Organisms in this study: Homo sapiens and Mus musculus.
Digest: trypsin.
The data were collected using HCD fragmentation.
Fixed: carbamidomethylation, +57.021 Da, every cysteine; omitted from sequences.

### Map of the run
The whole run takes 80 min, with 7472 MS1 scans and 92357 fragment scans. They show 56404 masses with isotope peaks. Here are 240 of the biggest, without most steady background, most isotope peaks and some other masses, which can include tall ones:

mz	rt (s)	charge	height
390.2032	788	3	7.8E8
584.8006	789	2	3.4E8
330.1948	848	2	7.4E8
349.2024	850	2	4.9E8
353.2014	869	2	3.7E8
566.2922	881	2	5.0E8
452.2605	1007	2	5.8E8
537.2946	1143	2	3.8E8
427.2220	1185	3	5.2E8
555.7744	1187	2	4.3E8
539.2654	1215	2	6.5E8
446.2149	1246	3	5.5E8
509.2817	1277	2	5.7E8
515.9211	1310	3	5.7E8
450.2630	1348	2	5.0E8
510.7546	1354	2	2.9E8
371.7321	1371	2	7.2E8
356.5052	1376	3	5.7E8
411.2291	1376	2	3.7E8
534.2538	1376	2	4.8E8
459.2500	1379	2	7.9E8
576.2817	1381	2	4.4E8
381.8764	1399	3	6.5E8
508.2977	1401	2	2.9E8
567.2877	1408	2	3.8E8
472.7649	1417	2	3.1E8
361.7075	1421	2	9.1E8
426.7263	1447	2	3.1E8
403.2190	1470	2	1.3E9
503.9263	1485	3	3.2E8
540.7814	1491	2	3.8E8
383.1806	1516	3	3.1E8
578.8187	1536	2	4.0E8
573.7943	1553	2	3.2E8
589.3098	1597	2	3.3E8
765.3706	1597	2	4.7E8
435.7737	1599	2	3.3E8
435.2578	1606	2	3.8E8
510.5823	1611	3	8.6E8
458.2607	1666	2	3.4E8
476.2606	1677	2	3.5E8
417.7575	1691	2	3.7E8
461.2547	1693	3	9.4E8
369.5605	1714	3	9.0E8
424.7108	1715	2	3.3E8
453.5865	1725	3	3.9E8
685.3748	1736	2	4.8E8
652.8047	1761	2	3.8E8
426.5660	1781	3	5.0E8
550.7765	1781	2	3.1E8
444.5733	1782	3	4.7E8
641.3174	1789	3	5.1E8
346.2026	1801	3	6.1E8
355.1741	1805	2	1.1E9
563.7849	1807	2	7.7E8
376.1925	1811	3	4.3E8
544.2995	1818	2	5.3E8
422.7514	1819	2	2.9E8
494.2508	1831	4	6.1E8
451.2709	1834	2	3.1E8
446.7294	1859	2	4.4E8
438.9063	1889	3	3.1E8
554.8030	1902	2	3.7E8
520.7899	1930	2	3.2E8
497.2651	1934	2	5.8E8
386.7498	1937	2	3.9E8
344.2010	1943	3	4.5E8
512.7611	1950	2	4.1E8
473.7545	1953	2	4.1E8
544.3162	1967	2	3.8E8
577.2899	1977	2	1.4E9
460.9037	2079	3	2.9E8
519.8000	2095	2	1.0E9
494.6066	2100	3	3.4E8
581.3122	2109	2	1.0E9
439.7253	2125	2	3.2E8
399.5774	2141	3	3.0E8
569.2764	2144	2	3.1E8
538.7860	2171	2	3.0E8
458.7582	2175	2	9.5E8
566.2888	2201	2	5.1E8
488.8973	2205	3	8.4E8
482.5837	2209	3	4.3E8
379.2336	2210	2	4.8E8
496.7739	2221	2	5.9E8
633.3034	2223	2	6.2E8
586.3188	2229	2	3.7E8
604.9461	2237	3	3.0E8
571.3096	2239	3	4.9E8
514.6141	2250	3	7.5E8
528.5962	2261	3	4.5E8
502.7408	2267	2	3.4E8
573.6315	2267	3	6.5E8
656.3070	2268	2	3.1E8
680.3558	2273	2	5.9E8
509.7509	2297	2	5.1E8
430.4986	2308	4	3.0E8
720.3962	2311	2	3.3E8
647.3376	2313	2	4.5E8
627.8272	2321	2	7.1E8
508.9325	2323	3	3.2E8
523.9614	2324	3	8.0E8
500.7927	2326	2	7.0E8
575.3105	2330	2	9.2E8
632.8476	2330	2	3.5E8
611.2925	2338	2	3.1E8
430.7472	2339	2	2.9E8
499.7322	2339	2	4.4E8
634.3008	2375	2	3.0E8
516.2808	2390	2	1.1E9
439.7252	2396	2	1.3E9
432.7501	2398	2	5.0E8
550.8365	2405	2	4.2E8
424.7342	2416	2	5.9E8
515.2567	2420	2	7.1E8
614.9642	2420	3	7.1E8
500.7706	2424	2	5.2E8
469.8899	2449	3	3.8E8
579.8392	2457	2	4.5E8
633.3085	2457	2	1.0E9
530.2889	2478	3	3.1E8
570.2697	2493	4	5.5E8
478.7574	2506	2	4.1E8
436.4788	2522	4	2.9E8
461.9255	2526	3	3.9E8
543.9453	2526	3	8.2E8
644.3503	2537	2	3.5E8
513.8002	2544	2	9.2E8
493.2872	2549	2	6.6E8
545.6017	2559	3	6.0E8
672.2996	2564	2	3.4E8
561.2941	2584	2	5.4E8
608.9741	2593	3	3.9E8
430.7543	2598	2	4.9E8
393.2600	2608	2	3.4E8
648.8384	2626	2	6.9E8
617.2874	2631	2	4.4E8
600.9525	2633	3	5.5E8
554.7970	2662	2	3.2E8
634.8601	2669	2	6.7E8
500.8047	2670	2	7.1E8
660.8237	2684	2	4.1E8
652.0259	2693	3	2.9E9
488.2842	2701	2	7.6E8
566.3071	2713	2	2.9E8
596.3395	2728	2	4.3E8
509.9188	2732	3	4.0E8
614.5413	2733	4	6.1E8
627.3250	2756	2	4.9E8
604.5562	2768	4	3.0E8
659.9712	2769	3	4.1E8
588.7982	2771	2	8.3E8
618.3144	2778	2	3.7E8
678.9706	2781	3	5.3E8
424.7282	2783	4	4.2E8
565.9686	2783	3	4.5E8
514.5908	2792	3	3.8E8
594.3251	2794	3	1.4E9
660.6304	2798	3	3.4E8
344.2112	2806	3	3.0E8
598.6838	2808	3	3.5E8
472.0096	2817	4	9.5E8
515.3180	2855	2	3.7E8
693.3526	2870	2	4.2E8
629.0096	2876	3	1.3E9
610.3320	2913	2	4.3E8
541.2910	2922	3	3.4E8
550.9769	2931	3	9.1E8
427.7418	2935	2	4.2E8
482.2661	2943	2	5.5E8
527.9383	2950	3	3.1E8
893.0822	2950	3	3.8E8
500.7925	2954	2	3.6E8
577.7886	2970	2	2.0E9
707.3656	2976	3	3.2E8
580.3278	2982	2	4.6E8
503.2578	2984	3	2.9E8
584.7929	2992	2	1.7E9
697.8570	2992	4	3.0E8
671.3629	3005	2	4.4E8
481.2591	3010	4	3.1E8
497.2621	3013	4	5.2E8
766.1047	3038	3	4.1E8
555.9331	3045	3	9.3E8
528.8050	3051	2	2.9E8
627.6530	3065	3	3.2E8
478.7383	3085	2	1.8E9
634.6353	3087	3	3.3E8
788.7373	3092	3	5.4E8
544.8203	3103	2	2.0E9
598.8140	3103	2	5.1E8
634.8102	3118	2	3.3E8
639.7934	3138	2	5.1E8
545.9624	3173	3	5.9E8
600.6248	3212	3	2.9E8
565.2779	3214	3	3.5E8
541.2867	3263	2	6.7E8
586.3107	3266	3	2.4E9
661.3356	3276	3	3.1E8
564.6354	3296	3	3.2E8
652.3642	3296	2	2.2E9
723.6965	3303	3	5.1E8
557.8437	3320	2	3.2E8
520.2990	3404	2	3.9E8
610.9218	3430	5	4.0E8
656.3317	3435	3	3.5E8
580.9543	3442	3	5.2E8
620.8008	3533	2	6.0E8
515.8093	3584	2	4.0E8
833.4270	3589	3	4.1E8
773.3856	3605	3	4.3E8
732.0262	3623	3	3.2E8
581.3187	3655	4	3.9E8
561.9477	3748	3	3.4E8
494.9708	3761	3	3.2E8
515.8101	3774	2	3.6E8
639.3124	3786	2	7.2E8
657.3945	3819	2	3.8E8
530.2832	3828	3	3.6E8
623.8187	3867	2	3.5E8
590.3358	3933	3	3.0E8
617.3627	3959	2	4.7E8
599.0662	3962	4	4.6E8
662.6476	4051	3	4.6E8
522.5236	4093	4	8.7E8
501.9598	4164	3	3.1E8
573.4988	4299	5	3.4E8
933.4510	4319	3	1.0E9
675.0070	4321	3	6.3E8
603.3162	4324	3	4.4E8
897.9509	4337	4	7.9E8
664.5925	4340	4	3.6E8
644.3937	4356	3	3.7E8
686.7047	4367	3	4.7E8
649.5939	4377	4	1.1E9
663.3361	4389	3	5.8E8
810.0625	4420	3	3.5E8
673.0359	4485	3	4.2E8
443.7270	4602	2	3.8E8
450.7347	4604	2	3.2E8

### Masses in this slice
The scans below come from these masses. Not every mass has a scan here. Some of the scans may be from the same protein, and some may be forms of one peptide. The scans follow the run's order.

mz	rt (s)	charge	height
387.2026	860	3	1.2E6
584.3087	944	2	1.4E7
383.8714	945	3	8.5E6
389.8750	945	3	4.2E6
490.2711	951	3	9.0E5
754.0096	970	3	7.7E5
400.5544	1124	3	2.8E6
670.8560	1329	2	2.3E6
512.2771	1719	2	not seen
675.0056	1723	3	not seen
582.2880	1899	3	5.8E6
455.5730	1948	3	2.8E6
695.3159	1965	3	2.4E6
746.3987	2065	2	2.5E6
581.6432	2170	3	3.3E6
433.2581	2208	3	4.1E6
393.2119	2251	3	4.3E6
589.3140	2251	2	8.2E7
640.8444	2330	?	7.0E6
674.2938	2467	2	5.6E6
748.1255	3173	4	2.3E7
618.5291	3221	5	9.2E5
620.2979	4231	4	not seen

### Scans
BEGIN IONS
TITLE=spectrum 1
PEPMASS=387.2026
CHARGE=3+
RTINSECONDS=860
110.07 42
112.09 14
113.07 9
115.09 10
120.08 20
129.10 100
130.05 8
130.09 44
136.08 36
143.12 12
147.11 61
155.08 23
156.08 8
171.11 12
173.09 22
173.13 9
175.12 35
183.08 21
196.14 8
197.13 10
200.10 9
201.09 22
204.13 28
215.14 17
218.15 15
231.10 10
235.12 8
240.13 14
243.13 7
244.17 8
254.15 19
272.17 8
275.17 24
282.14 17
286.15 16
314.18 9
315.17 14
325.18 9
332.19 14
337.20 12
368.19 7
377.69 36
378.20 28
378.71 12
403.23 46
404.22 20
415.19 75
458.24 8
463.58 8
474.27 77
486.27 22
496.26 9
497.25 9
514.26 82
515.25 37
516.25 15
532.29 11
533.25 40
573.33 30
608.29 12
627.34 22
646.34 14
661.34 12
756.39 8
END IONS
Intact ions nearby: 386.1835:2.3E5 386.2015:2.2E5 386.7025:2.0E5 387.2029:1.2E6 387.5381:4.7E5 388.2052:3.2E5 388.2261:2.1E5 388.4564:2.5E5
Peak labels:
112.09: imm R-NH3
129.10: y1-H2O
130.09: y1-NH3
147.11: y1
218.15: y2
275.17: y3
286.15: b2
314.18: b5++
415.19: b3
486.27: a4
496.26: b4-H2O
514.26: b4
533.25: y5
627.34: b5
646.34: y6
756.39: b6
Peptide: REEVLEEGAK 0.99
From: Microtubule-associated protein 1A (Map1a, Q9QYR6)

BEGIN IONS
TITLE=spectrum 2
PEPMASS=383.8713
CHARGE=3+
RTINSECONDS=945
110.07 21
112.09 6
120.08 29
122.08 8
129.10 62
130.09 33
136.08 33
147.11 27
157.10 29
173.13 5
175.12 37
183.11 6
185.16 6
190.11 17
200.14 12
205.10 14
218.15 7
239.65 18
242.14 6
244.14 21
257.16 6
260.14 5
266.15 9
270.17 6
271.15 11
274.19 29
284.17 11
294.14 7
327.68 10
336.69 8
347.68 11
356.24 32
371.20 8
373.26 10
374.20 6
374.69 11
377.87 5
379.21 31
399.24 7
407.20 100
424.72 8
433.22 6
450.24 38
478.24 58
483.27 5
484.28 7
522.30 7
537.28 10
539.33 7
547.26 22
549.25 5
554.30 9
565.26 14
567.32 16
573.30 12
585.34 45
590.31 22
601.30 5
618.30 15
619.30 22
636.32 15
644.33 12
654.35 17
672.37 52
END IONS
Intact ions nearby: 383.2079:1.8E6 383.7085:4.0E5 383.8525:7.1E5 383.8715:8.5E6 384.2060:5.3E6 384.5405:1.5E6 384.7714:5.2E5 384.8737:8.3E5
Peak labels:
112.09: imm R-NH3
136.08: imm Y
175.12: y1
183.11: internal T(-18.01)V
244.14: b2
257.16: y2-NH3
274.19: y2
284.17: y5-H2O++
327.68: y6-H2O++
336.69: y6++
373.26: y3
377.87: prec-H2O+++
379.21: a3
407.20: b3
450.24: a4
478.24: b4
547.26: b5-H2O
567.32: y5-H2O
585.34: y5
654.35: y6-H2O
672.37: y6
Peptide: RSYASET(-18.01)VVR 0.70 / RSYASE(-18.01)TVVR 0.20
From: Glial fibrillary acidic protein (Gfap, P03995)

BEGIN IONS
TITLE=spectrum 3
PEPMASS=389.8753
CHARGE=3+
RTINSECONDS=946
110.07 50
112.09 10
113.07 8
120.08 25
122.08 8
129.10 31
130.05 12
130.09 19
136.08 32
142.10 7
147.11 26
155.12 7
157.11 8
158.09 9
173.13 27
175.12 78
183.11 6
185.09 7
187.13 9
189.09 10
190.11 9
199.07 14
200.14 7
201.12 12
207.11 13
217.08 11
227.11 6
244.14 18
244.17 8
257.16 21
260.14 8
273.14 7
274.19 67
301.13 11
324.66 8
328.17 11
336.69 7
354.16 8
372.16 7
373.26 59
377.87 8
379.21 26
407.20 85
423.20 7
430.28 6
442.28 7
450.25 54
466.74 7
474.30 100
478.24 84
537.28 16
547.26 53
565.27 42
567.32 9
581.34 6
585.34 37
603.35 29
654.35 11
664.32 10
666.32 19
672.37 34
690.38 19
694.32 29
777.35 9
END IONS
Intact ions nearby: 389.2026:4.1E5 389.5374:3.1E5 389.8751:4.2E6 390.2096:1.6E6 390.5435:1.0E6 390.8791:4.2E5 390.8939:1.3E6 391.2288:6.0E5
Peak labels:
112.09: imm R-NH3
136.08: imm Y
157.11: y1-H2O
158.09: y1-NH3
173.13: internal TV-CO
175.12: y1
183.11: internal TV-H2O
187.13: y3++
189.09: internal SE-CO
199.07: internal SE-H2O
201.12: internal TV
217.08: internal SE
227.11: b2-NH3
244.14: b2
257.16: y2-NH3
274.19: y2
336.69: y6-H2O++
373.26: y3
379.21: a3
407.20: b3
450.25: a4
474.30: y4
478.24: b4
537.28: a5
547.26: b5-H2O
565.27: b5
585.34: y5-H2O
603.35: y5
666.32: a6
672.37: y6-H2O
690.38: y6
694.32: b6
777.35: b7-H2O
Peptide: RSYASETVVR 0.99
From: Glial fibrillary acidic protein (Gfap, P03995)

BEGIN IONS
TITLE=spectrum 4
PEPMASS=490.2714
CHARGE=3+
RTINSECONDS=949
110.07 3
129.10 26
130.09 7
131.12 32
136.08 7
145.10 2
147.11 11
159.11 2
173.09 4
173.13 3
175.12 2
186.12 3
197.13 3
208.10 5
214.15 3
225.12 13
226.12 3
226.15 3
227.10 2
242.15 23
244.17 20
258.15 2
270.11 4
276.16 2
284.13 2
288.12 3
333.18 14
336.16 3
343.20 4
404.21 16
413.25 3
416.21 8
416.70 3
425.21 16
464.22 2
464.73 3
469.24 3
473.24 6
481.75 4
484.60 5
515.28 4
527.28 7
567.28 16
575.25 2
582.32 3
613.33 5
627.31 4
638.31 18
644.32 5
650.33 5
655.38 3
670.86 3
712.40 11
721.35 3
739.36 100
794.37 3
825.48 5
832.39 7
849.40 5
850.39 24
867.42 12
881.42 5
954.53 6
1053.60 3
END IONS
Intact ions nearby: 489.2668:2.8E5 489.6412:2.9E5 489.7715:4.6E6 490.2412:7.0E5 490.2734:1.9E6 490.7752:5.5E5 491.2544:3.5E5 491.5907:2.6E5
Peak labels:
129.10: y1-H2O
130.09: y1-NH3
147.11: y1
173.09: b3++
226.12: b2-H2O
226.15: y2-H2O
227.10: b2-NH3
244.17: y2
258.15: b5++
270.11: internal DTA-H2O
284.13: internal GPE
288.12: internal DTA
413.25: y8++
416.21: b4
484.60: prec-NH3+++
515.28: b5
527.28: y5
613.33: b12++
627.31: b6-NH3
644.32: b6
655.38: y6
670.86: y13++
712.40: y7
825.48: y8
954.53: y9
1053.60: y10
Peptide: KDTAVELGKGPEPK 0.99
From: Microtubule-associated protein 1A (Map1a, Q9QYR6)
Likely interfering peptide: LQTAYAGEK, 2+, precursor 490.75. Ions: b2 242.15, y2 276.16, y3 333.18, b3 343.20, y4 404.21, y5 567.28, y6 638.31, y7 739.36, y8 867.42

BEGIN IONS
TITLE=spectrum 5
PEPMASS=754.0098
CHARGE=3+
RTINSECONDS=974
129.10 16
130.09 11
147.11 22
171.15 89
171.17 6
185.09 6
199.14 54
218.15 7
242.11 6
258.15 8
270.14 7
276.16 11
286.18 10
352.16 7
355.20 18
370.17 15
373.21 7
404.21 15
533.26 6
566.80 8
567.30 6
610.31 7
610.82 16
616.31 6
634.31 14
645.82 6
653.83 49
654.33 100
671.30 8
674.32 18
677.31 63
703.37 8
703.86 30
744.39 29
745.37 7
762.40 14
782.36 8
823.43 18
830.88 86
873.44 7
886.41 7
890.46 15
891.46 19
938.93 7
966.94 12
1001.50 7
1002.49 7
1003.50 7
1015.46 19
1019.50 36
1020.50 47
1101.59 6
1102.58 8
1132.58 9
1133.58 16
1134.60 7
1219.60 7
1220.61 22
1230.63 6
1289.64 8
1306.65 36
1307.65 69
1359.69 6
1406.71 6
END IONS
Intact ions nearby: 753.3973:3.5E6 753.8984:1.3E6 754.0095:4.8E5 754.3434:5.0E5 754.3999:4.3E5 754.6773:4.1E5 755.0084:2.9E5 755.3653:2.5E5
Peak labels:
129.10: y1-H2O
130.09: y1-NH3
147.11: y1
218.15: y2
674.32: y12++
677.31: y19+++
782.36: y14++
830.88: y15++
886.41: y16-NH3++
966.94: y18++
1003.50: y9
1015.46: y19++
Peptide: ETPGSQPSEPCSGVSRQEEAK 0.90
From: Microtubule-associated protein 4 (Map4, P27546)
Likely interfering peptide: VVSSIEQKTEGAEK, 2+, precursor 752.90. Ions: b2 199.14, y2 276.16, b3 286.18, b4 373.21, y4 404.21, y5 533.26, y6 634.31, y7 762.40, y8 890.46, y9 1019.50, y10 1132.58, y12 1306.65

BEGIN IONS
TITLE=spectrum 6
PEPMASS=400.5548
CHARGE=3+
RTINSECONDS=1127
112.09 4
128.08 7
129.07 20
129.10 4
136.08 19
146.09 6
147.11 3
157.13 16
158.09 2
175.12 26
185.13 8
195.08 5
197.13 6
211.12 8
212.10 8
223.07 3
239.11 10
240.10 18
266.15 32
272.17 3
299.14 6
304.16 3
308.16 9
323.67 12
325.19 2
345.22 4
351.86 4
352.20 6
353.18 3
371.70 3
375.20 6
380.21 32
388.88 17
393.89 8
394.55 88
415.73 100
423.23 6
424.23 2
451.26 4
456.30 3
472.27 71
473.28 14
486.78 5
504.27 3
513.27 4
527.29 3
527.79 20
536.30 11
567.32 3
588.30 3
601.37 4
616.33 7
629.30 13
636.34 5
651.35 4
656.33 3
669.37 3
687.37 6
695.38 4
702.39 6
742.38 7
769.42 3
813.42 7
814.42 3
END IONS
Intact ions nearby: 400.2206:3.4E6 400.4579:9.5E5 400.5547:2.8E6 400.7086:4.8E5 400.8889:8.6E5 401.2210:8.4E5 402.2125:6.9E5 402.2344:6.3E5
Peak labels:
112.09: imm R-NH3
157.13: internal IA-CO
158.09: y1-NH3
175.12: y1
185.13: internal IA
239.11: b2-H2O
240.10: b2-NH3
266.15: y4++
304.16: y2
323.67: y5++
352.20: b3-H2O
353.18: b3-NH3
371.70: y6-NH3++
375.20: y3
380.21: y6++
394.55: prec-H2O+++
415.73: y7++
423.23: b4-H2O
472.27: y8++
504.27: b9-H2O++
513.27: b9++
527.29: y9-H2O++
527.79: y9-NH3++
536.30: y9++
629.30: y5-NH3
651.35: b6-H2O
742.38: y6-NH3
813.42: y7-NH3
Peptide: QQIALDRAER 0.99
From: UBX domain-containing protein 4 (Ubxn4, Q8VCH8)

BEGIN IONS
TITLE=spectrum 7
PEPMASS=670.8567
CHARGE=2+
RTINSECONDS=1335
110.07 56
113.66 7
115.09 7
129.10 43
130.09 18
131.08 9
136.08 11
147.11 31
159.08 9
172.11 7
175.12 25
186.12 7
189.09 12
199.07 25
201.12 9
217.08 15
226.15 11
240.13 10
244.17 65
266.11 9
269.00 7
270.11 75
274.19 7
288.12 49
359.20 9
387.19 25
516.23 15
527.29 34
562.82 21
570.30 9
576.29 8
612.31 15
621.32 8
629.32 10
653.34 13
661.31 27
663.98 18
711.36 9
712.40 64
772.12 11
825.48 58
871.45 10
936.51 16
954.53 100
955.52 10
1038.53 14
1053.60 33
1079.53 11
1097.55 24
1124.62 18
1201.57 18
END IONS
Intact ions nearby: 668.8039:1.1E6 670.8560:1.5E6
Relative to scan 4, this peptide measures about 128.09 Da lighter. Recurring here: scan 4's y1, y2, y5, y7, y8, y9 and y10. Moved by the same mass: that scan's b4 to 288.12 (b3 here), b5 to 387.19 (b4 here), b6 to 516.23 (b5 here).
Peak labels:
129.10: y1-H2O
130.09: y1-NH3
147.11: y1
186.12: internal GK
189.09: a2
199.07: b2-H2O
217.08: b2
226.15: y2-H2O
244.17: y2
270.11: b3-H2O
288.12: b3
359.20: a4
387.19: b4
516.23: b5
527.29: y5
562.82: y11++
629.32: b6
712.40: y7
825.48: y8
871.45: b9
936.51: y9-H2O
954.53: y9
1053.60: y10
1079.53: b11-H2O
1097.55: b11
1124.62: y11
Peptide: DTAVELGKGPEPK 0.99
From: Microtubule-associated protein 1A (Map1a, Q9QYR6)

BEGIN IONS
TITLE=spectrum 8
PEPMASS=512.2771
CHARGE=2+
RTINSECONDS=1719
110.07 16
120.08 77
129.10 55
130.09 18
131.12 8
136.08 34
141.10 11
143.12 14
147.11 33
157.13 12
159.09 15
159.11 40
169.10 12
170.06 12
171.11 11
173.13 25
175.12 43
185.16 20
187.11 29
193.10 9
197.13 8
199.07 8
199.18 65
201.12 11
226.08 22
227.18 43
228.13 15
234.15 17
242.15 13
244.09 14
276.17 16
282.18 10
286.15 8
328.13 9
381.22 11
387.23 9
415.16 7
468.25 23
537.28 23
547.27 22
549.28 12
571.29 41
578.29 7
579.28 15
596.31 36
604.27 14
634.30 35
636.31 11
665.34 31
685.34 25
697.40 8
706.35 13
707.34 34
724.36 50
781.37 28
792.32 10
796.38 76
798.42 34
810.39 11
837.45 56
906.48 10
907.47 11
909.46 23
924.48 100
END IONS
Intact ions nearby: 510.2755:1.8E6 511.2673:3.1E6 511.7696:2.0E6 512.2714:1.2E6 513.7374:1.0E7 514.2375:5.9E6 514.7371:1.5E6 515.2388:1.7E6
Peak labels:
120.08: imm F
129.10: y1-H2O
130.09: y1-NH3
147.11: y1
159.11: a2
169.10: b2-H2O
187.11: b2
234.15: y2
282.18: b3-H2O
381.22: y3
468.25: y4
578.29: y5-H2O
579.28: y5-NH3
596.31: y5
706.35: y6-H2O
707.34: y6-NH3
724.36: y6
837.45: y7
924.48: y8
Peptide: VSLQQSFSK 0.99
From: Disco-interacting protein 2 homolog B (Dip2b, Q3UH60)

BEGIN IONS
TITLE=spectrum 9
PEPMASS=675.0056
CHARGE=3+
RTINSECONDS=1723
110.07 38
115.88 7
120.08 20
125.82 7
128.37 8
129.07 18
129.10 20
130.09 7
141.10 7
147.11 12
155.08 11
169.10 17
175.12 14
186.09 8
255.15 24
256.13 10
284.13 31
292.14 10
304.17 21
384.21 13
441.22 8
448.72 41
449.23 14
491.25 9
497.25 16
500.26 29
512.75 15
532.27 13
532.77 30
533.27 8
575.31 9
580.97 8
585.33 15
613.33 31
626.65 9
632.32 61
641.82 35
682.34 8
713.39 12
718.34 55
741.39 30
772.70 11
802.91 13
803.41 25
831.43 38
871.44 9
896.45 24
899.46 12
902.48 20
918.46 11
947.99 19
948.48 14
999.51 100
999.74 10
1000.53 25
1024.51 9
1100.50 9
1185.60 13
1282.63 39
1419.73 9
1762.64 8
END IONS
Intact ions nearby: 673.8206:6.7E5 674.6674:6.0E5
Peak labels:
110.07: imm H
129.07: b2
141.10: internal AP-CO
155.08: internal PG
169.10: internal AP
175.12: y1
284.13: internal PGE
292.14: internal PGH
304.17: y2
491.25: y9-H2O++
500.26: y9++
512.75: b11++
532.27: y4
613.33: internal PGHALH
632.32: y18+++
641.82: y12++
713.39: a8
718.34: y6
741.39: b8
831.43: y7
899.46: y17++
902.48: y8
947.99: y18++
999.51: y9
1024.51: b11
1185.60: y11
1282.63: y12
Peptide: GAPGHALHPGEPALGEVEER 0.90
From: Microtubule-associated protein 1A (Map1a, Q9QYR6)

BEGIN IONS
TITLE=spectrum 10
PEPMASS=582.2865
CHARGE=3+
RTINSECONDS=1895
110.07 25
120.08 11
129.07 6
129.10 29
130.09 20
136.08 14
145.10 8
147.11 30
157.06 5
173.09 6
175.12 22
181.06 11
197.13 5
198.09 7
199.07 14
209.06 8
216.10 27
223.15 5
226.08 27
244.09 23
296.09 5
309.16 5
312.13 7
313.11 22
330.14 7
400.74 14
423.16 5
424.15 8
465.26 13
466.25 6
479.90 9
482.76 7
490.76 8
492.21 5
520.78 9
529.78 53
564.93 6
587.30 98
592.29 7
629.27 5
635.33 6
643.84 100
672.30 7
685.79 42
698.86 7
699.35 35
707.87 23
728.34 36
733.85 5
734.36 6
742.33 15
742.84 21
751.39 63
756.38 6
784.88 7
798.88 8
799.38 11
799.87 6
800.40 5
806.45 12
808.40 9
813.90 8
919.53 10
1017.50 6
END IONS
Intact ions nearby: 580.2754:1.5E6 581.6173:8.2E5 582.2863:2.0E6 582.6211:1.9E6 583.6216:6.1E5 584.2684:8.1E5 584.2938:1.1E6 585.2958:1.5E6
Peak labels:
175.12: y1
216.10: a2
226.08: b2-H2O
244.09: b2
312.13: internal NSQ-H2O
313.11: b3-H2O
330.14: internal NSQ
400.74: y6++
465.26: y7++
520.78: y8-H2O++
529.78: y8++
587.30: y9++
635.33: y10-NH3++
643.84: y10++
698.86: y11-H2O++
699.35: y11-NH3++
707.87: y11++
751.39: y12++
808.40: y13++
Peptide: ENSQLDEENLELRR 0.99
From: Girdin (Ccdc88a, Q5SNZ0)

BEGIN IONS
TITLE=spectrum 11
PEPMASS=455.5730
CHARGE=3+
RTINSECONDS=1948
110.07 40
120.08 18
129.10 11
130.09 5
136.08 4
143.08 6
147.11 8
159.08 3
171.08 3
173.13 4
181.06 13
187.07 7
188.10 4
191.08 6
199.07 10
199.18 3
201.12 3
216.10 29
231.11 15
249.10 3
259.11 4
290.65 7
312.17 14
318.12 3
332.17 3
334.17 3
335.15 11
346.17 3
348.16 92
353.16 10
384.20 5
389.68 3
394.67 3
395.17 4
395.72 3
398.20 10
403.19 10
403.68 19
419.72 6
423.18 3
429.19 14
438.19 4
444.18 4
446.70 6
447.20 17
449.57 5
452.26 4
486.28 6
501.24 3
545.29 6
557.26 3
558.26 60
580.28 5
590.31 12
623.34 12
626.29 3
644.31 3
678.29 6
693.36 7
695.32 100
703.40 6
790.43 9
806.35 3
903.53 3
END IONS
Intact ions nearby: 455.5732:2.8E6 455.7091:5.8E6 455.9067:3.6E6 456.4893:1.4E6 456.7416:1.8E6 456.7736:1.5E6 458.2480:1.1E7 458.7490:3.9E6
Peak labels:
120.08: imm F
129.10: y1-H2O
130.09: y1-NH3
147.11: y1
259.11: b2-NH3
395.72: y7++
444.18: b4-H2O
449.57: prec-H2O+++
452.26: y8++
545.29: b10++
557.26: b5-H2O
558.26: b5-NH3
590.31: y5
644.31: b6-H2O
703.40: y6
790.43: y7
903.53: y8
Peptide: QFGELSLGKEEK 0.99
From: Microtubule-associated protein 1A (Map1a, Q9QYR6)

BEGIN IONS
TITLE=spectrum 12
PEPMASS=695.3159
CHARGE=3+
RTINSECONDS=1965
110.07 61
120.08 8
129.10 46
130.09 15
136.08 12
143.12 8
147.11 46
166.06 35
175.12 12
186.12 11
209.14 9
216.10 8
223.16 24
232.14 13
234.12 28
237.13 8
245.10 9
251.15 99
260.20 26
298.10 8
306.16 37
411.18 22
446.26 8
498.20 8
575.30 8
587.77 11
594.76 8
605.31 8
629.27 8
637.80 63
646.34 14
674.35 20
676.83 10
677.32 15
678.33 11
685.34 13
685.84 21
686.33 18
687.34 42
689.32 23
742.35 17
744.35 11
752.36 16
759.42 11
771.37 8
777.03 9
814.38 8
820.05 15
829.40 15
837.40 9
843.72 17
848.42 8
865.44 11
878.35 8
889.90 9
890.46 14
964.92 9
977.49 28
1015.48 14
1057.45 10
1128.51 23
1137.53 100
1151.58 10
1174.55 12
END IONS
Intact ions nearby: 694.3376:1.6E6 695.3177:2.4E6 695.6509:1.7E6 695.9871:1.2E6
Peak labels:
110.07: imm H
175.12: y1
306.16: y2
498.20: b5
587.77: y10++
605.31: y5
678.33: b7-H2O
689.32: prec-H2O+++
744.35: y13++
829.40: y7
837.40: y15++
889.90: b17++
Peptide: ESGHSVVVDSEESHLADMR 0.90
From: Transport and Golgi organization protein 1 homolog (Mia3, Q8BI84)

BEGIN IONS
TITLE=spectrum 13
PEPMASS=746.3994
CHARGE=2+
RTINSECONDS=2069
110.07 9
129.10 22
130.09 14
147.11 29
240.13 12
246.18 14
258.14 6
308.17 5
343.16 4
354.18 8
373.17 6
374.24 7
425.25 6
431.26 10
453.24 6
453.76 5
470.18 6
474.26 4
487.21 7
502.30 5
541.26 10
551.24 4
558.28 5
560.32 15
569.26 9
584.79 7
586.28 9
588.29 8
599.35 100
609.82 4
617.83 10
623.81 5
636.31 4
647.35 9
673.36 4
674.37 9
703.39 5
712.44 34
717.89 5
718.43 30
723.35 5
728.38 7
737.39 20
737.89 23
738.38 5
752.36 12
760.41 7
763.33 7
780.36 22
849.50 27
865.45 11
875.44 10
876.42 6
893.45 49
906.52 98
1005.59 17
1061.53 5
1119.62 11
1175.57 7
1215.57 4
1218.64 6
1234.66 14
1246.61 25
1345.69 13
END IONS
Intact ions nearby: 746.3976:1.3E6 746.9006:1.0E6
Peak labels:
110.07: imm H
129.10: y1-H2O
130.09: y1-NH3
147.11: y1
240.13: b3-H2O
246.18: y2
258.14: b3
308.17: internal GHL
343.16: internal LDN
354.18: internal PAGGA
373.17: b4
374.24: y4
425.25: y9++
431.26: y5
453.24: internal PAGGAV
453.76: y10++
470.18: b5-NH3
487.21: b5
502.30: y6
560.32: y12++
569.26: b6-NH3
586.28: b6
588.29: b13++
599.35: y7
617.83: y13++
623.81: b14++
674.37: y14++
712.44: y8
717.89: y15++
737.39: prec-H2O++
737.89: prec-NH3++
763.33: b8-NH3
780.36: b8
849.50: y9
865.45: a9
875.44: b9-H2O
876.42: b9-NH3
893.45: b9
906.52: y10
1005.59: y11
1061.53: b11
1119.62: y12
1175.57: b13
1234.66: y13
1246.61: b14
1345.69: b15
Peptide: GSLDNVGHLPAGGAVK 0.99
From: Microtubule-associated protein 4 (Map4, P27546)

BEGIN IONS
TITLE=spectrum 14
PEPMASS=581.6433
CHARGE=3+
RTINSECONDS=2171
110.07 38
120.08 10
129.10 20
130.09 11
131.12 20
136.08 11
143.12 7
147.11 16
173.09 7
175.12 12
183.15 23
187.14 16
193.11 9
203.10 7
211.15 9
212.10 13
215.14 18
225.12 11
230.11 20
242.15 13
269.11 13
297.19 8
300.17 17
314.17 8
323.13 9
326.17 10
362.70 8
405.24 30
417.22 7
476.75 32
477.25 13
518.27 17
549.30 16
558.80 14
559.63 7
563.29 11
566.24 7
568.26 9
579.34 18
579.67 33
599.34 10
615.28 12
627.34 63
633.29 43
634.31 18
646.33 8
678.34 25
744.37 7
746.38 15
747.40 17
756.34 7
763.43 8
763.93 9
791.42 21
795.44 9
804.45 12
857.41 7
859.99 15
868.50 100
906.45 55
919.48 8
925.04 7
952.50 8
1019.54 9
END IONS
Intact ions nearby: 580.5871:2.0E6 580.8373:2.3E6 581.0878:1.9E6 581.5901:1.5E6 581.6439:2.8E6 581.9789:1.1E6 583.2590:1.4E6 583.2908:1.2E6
Peak labels:
110.07: imm H
136.08: imm Y
143.12: a2
175.12: y1
314.17: b5++
326.17: internal PID
362.70: b6++
476.75: b8++
549.30: y5
558.80: y10++
599.34: a5
627.34: b5
678.34: y6
791.42: y7
906.45: y8
952.50: b8
1019.54: y9
Peptide: GLRYHPIDIETSVSR 0.99
From: Disco-interacting protein 2 homolog B (Dip2b, Q3UH60)
Likely interfering peptide: HMALDMGNEIDTQNR, 3+, precursor 582.26. Ions: b2 269.11, y3 417.22, y4 518.27, b5 568.26, y5 633.29, y6 746.38

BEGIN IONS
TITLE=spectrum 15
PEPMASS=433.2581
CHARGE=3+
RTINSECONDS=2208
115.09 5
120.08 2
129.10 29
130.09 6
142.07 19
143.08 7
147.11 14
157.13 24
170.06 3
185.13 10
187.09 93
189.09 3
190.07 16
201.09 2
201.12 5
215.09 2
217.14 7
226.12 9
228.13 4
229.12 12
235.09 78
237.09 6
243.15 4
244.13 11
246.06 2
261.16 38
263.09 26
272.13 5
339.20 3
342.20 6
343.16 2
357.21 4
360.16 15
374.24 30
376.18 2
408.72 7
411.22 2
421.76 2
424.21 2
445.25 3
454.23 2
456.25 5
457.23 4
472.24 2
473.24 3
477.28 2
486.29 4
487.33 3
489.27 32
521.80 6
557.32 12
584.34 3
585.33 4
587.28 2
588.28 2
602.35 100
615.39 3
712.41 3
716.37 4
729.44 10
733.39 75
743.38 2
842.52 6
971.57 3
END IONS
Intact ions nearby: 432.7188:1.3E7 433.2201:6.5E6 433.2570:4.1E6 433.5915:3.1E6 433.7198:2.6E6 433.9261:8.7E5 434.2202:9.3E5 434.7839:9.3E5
Peak labels:
129.10: y1-H2O
130.09: y1-NH3
147.11: y1
157.13: a2
185.13: b2
201.12: y2-NH3
421.76: y7++
456.25: b5
477.28: y8-H2O++
486.29: y8++
487.33: y4
521.80: y9++
557.32: y10++
615.39: y5
712.41: y6-NH3
729.44: y6
842.52: y7
971.57: y8
Peptide: ALAAELNQLRAK 0.90
From: Glial fibrillary acidic protein (Gfap, P03995)
Likely interfering peptide: MMLDLNK, 2+, precursor 432.72. Ions: y2 261.16, b2 263.09, y3 374.24, y4 489.27, y5 602.35, y6 733.39

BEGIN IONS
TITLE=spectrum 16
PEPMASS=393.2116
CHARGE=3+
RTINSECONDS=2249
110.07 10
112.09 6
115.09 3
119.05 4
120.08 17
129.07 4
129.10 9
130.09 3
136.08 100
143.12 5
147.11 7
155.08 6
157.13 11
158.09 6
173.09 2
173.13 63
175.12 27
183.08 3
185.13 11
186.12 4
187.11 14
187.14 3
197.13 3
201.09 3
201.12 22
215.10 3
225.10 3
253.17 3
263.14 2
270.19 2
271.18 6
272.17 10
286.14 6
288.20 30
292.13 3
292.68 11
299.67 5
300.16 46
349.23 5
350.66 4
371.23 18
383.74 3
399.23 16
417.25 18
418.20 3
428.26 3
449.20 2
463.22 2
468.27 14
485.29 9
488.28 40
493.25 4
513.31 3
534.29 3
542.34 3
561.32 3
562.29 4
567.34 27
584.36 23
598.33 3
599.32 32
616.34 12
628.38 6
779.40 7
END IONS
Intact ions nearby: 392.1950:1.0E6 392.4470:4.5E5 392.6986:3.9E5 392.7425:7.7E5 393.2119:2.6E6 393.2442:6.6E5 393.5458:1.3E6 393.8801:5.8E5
Peak labels:
112.09: imm R-NH3
136.08: imm Y
157.13: a2
158.09: y1-NH3
173.09: internal AE-CO
175.12: y1
183.08: internal AE-H2O
185.13: b2
187.11: internal DV-CO
201.09: internal AE
215.10: internal DV
263.14: internal VY
270.19: y2-H2O
271.18: y2-NH3
286.14: internal ADV
288.20: y2
292.13: internal YQ
299.67: y5-H2O++
300.16: b3
371.23: a4
399.23: b4
417.25: y3
449.20: internal ADVY
488.28: y4
534.29: a5
562.29: b5
598.33: y5-H2O
599.32: y5-NH3
616.34: y5
779.40: y6
Peptide: LADVYQAELR 0.99
From: Glial fibrillary acidic protein (Gfap, P03995)

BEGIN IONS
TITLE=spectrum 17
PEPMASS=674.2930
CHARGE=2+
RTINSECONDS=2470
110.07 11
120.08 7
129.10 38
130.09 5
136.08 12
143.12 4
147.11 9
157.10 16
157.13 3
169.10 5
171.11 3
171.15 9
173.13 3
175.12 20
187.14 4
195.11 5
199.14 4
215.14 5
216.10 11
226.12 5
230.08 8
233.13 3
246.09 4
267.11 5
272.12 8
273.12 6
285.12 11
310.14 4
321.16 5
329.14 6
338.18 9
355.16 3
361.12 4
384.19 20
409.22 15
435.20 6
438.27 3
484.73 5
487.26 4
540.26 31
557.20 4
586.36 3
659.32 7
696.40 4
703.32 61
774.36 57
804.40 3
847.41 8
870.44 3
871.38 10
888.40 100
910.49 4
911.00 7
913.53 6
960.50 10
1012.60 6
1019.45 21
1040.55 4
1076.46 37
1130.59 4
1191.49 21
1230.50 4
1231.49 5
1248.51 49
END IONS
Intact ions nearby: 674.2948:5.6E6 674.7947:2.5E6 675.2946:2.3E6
Peak labels:
129.10: a2
136.08: imm Y
157.10: b2
175.12: y1
230.08: internal GDG
246.09: internal MN
272.12: b3
321.16: y2-NH3
329.14: b4
338.18: y2
361.12: internal GDGM
409.22: y3
540.26: y4
557.20: b6-NH3
703.32: y5
774.36: y6
871.38: y7-NH3
888.40: y7
1019.45: y8
1076.46: y9
1191.49: y10
1230.50: y11-H2O
1231.49: y11-NH3
1248.51: y11
Peptide: VGDGMNAYMAYR 0.99
From: Sorting nexin-2 (Snx2, Q9CWK8)

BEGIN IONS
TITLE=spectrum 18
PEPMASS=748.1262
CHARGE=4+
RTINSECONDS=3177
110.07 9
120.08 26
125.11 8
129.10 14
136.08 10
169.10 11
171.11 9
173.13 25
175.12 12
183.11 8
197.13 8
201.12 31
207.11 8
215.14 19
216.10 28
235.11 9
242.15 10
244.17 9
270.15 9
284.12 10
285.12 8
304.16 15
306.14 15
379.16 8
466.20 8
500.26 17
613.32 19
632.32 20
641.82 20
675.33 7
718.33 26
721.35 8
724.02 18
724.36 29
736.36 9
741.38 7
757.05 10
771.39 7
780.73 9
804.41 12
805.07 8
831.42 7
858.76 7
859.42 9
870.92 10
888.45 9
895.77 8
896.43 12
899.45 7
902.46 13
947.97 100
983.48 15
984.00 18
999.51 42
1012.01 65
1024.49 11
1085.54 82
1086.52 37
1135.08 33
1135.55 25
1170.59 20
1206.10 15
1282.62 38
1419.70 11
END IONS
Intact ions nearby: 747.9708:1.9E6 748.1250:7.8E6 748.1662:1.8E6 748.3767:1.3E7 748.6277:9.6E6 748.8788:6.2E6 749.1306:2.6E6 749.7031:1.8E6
Compared with scan 9, the neutral mass is about 966.48 Da heavier. Shared peaks include scan 9's y7, y9, y9++, y12, y12++, y17++, y18++ and y18+++.
Peak labels:
110.07: imm H
120.08: imm F
136.08: imm Y
169.10: internal AP
171.11: internal AV
173.13: a2
175.12: y1
183.11: b2-H2O
201.12: b2
207.11: internal YA-CO
216.10: internal SQ
235.11: internal YA
242.15: internal AAV
270.15: b3-H2O
284.12: internal PGE
304.16: y2
306.14: internal YAA
379.16: internal SQY
500.26: y9++
613.32: internal PGHALH
632.32: y18+++
641.82: y12++
718.33: y6
721.35: b7
724.02: y21+++
724.36: y21+++ isotope
757.05: y22+++
780.73: y23+++
804.41: y24+++
831.42: y7
858.76: y25+++
870.92: y16++
899.45: y17++
902.46: y8
947.97: y18++
983.48: y19++
999.51: y9
1012.01: y20++
1024.49: b10
1085.54: y21++
1135.08: y22++
1170.59: y23++
1206.10: y24++
1282.62: y12
1419.70: y13
Peptide: LSSQYAAVFGAPGHALHPGEPALGEVEER 0.99
From: Microtubule-associated protein 1A (Map1a, Q9QYR6)

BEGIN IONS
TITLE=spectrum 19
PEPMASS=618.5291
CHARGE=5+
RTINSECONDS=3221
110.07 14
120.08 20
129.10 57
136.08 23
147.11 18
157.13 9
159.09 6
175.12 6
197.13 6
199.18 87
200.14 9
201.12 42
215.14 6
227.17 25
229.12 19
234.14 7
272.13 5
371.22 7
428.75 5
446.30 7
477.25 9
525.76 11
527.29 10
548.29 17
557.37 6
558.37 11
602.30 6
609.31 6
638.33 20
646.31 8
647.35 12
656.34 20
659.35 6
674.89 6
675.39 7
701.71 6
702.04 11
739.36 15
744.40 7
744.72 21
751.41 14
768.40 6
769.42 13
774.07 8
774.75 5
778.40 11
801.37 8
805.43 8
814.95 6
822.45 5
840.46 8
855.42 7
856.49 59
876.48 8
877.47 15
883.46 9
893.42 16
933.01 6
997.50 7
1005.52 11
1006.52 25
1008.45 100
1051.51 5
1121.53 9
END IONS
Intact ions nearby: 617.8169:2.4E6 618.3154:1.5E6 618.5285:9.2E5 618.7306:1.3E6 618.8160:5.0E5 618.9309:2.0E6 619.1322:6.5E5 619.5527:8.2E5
Peak labels:
110.07: imm H
175.12: y1
215.14: a2
371.22: y7-H2O++
428.75: y8++
527.29: internal LREQ
638.33: b5-H2O
656.34: b5
751.41: b6-H2O
769.42: b6
774.07: y21+++
814.95: y15++
822.45: b7-H2O
840.46: b7
856.49: y8
883.46: y16++
933.01: y17++
Peptide: ELREQLAQQQVHVEMDVAKPDLTAALR 0.90
From: Glial fibrillary acidic protein (Gfap, P03995)
Likely interfering peptide: LIDDMVAQAMK, 2+, precursor 617.81. Ions: y1 147.11, b2 227.17, y4 477.25, y5 548.29, y6 647.35, y7 778.40, y8 893.42, y9 1008.45, y10 1121.53

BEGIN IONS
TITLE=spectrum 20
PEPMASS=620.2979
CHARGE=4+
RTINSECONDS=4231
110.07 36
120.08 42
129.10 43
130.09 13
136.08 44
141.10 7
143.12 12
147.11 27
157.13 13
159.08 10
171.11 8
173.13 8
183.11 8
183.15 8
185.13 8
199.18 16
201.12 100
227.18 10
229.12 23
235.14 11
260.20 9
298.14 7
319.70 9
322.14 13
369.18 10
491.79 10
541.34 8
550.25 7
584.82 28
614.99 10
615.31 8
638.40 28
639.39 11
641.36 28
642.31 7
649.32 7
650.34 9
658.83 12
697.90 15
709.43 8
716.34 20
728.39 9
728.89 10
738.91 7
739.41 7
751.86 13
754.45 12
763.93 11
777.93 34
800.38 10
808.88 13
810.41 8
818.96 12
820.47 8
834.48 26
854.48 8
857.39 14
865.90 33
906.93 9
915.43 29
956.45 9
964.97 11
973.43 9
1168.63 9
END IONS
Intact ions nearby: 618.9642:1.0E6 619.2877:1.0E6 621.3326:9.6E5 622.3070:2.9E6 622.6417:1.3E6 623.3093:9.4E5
Peak labels:
110.07: imm H
129.10: y1-H2O
130.09: y1-NH3
136.08: imm Y
143.12: internal LG-CO
147.11: y1
159.08: internal SA
171.11: internal LG
201.12: a2
229.12: b2
298.14: b3-H2O
322.14: internal SAY
369.18: b4-H2O
550.25: b5
649.32: b6
658.83: y11++
716.34: y12++
751.86: y13++
800.38: y14-NH3++
808.88: y14++
857.39: y15-NH3++
865.90: y15++
906.93: y16-NH3++
915.43: y16++
956.45: y17-NH3++
964.97: y17++
Peptide: DLSAYVVNNADDMDRIMTLGHK 0.90
From: Kinesin-like protein KIF3A (Kif3a, P28741)

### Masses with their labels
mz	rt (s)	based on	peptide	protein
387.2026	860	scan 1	REEVLEEGAK	Map1a
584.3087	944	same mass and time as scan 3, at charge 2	RSYASETVVR	Gfap
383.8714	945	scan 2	RSYASET(-18.01)VVR (site uncertain)	Gfap
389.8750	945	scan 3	RSYASETVVR	Gfap
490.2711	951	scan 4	KDTAVELGKGPEPK	Map1a
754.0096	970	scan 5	ETPGSQPSEPCSGVSRQEEAK	Map4
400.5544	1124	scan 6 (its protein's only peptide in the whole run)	QQIALDRAER	Ubxn4 (rests on one peptide)
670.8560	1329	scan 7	DTAVELGKGPEPK	Map1a
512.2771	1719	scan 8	VSLQQSFSK	Dip2b
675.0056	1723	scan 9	GAPGHALHPGEPALGEVEER	Map1a
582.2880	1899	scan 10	ENSQLDEENLELRR	Ccdc88a
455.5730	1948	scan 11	QFGELSLGKEEK	Map1a
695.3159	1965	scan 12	ESGHSVVVDSEESHLADMR	Mia3
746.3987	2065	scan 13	GSLDNVGHLPAGGAVK	Map4
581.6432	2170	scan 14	GLRYHPIDIETSVSR	Dip2b
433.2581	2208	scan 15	ALAAELNQLRAK	Gfap
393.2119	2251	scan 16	LADVYQAELR	Gfap
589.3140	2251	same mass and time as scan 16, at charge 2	LADVYQAELR	Gfap
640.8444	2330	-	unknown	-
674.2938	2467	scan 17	VGDGMNAYMAYR	Snx2
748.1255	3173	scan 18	LSSQYAAVFGAPGHALHPGEPALGEVEER	Map1a
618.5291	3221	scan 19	ELREQLAQQQVHVEMDVAKPDLTAALR	Gfap
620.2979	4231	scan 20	DLSAYVVNNADDMDRIMTLGHK	Kif3a

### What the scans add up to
- Scans 1, 4, 7, 9, 11 and 18: 6 peptides of Microtubule-associated protein 1A (Map1a, Q9QYR6). These scans cover residues 337-346, 950-978, 1213-1224 and 1403-1416 of its 2776 residues.
- Scans 2, 3, 15, 16 and 19: 4 peptides of Glial fibrillary acidic protein (Gfap, P03995). These scans cover residues 11-20, 93-104, 109-118 and 207-233 of its 430 residues.
- Scans 5 and 13: 2 peptides of Microtubule-associated protein 4 (Map4, P27546). These scans cover residues 626-646 and 1045-1060 of its 1125 residues.
- Scans 8 and 14: 2 peptides of Disco-interacting protein 2 homolog B (Dip2b, Q3UH60). These scans cover residues 1290-1298 and 1469-1483 of its 1574 residues.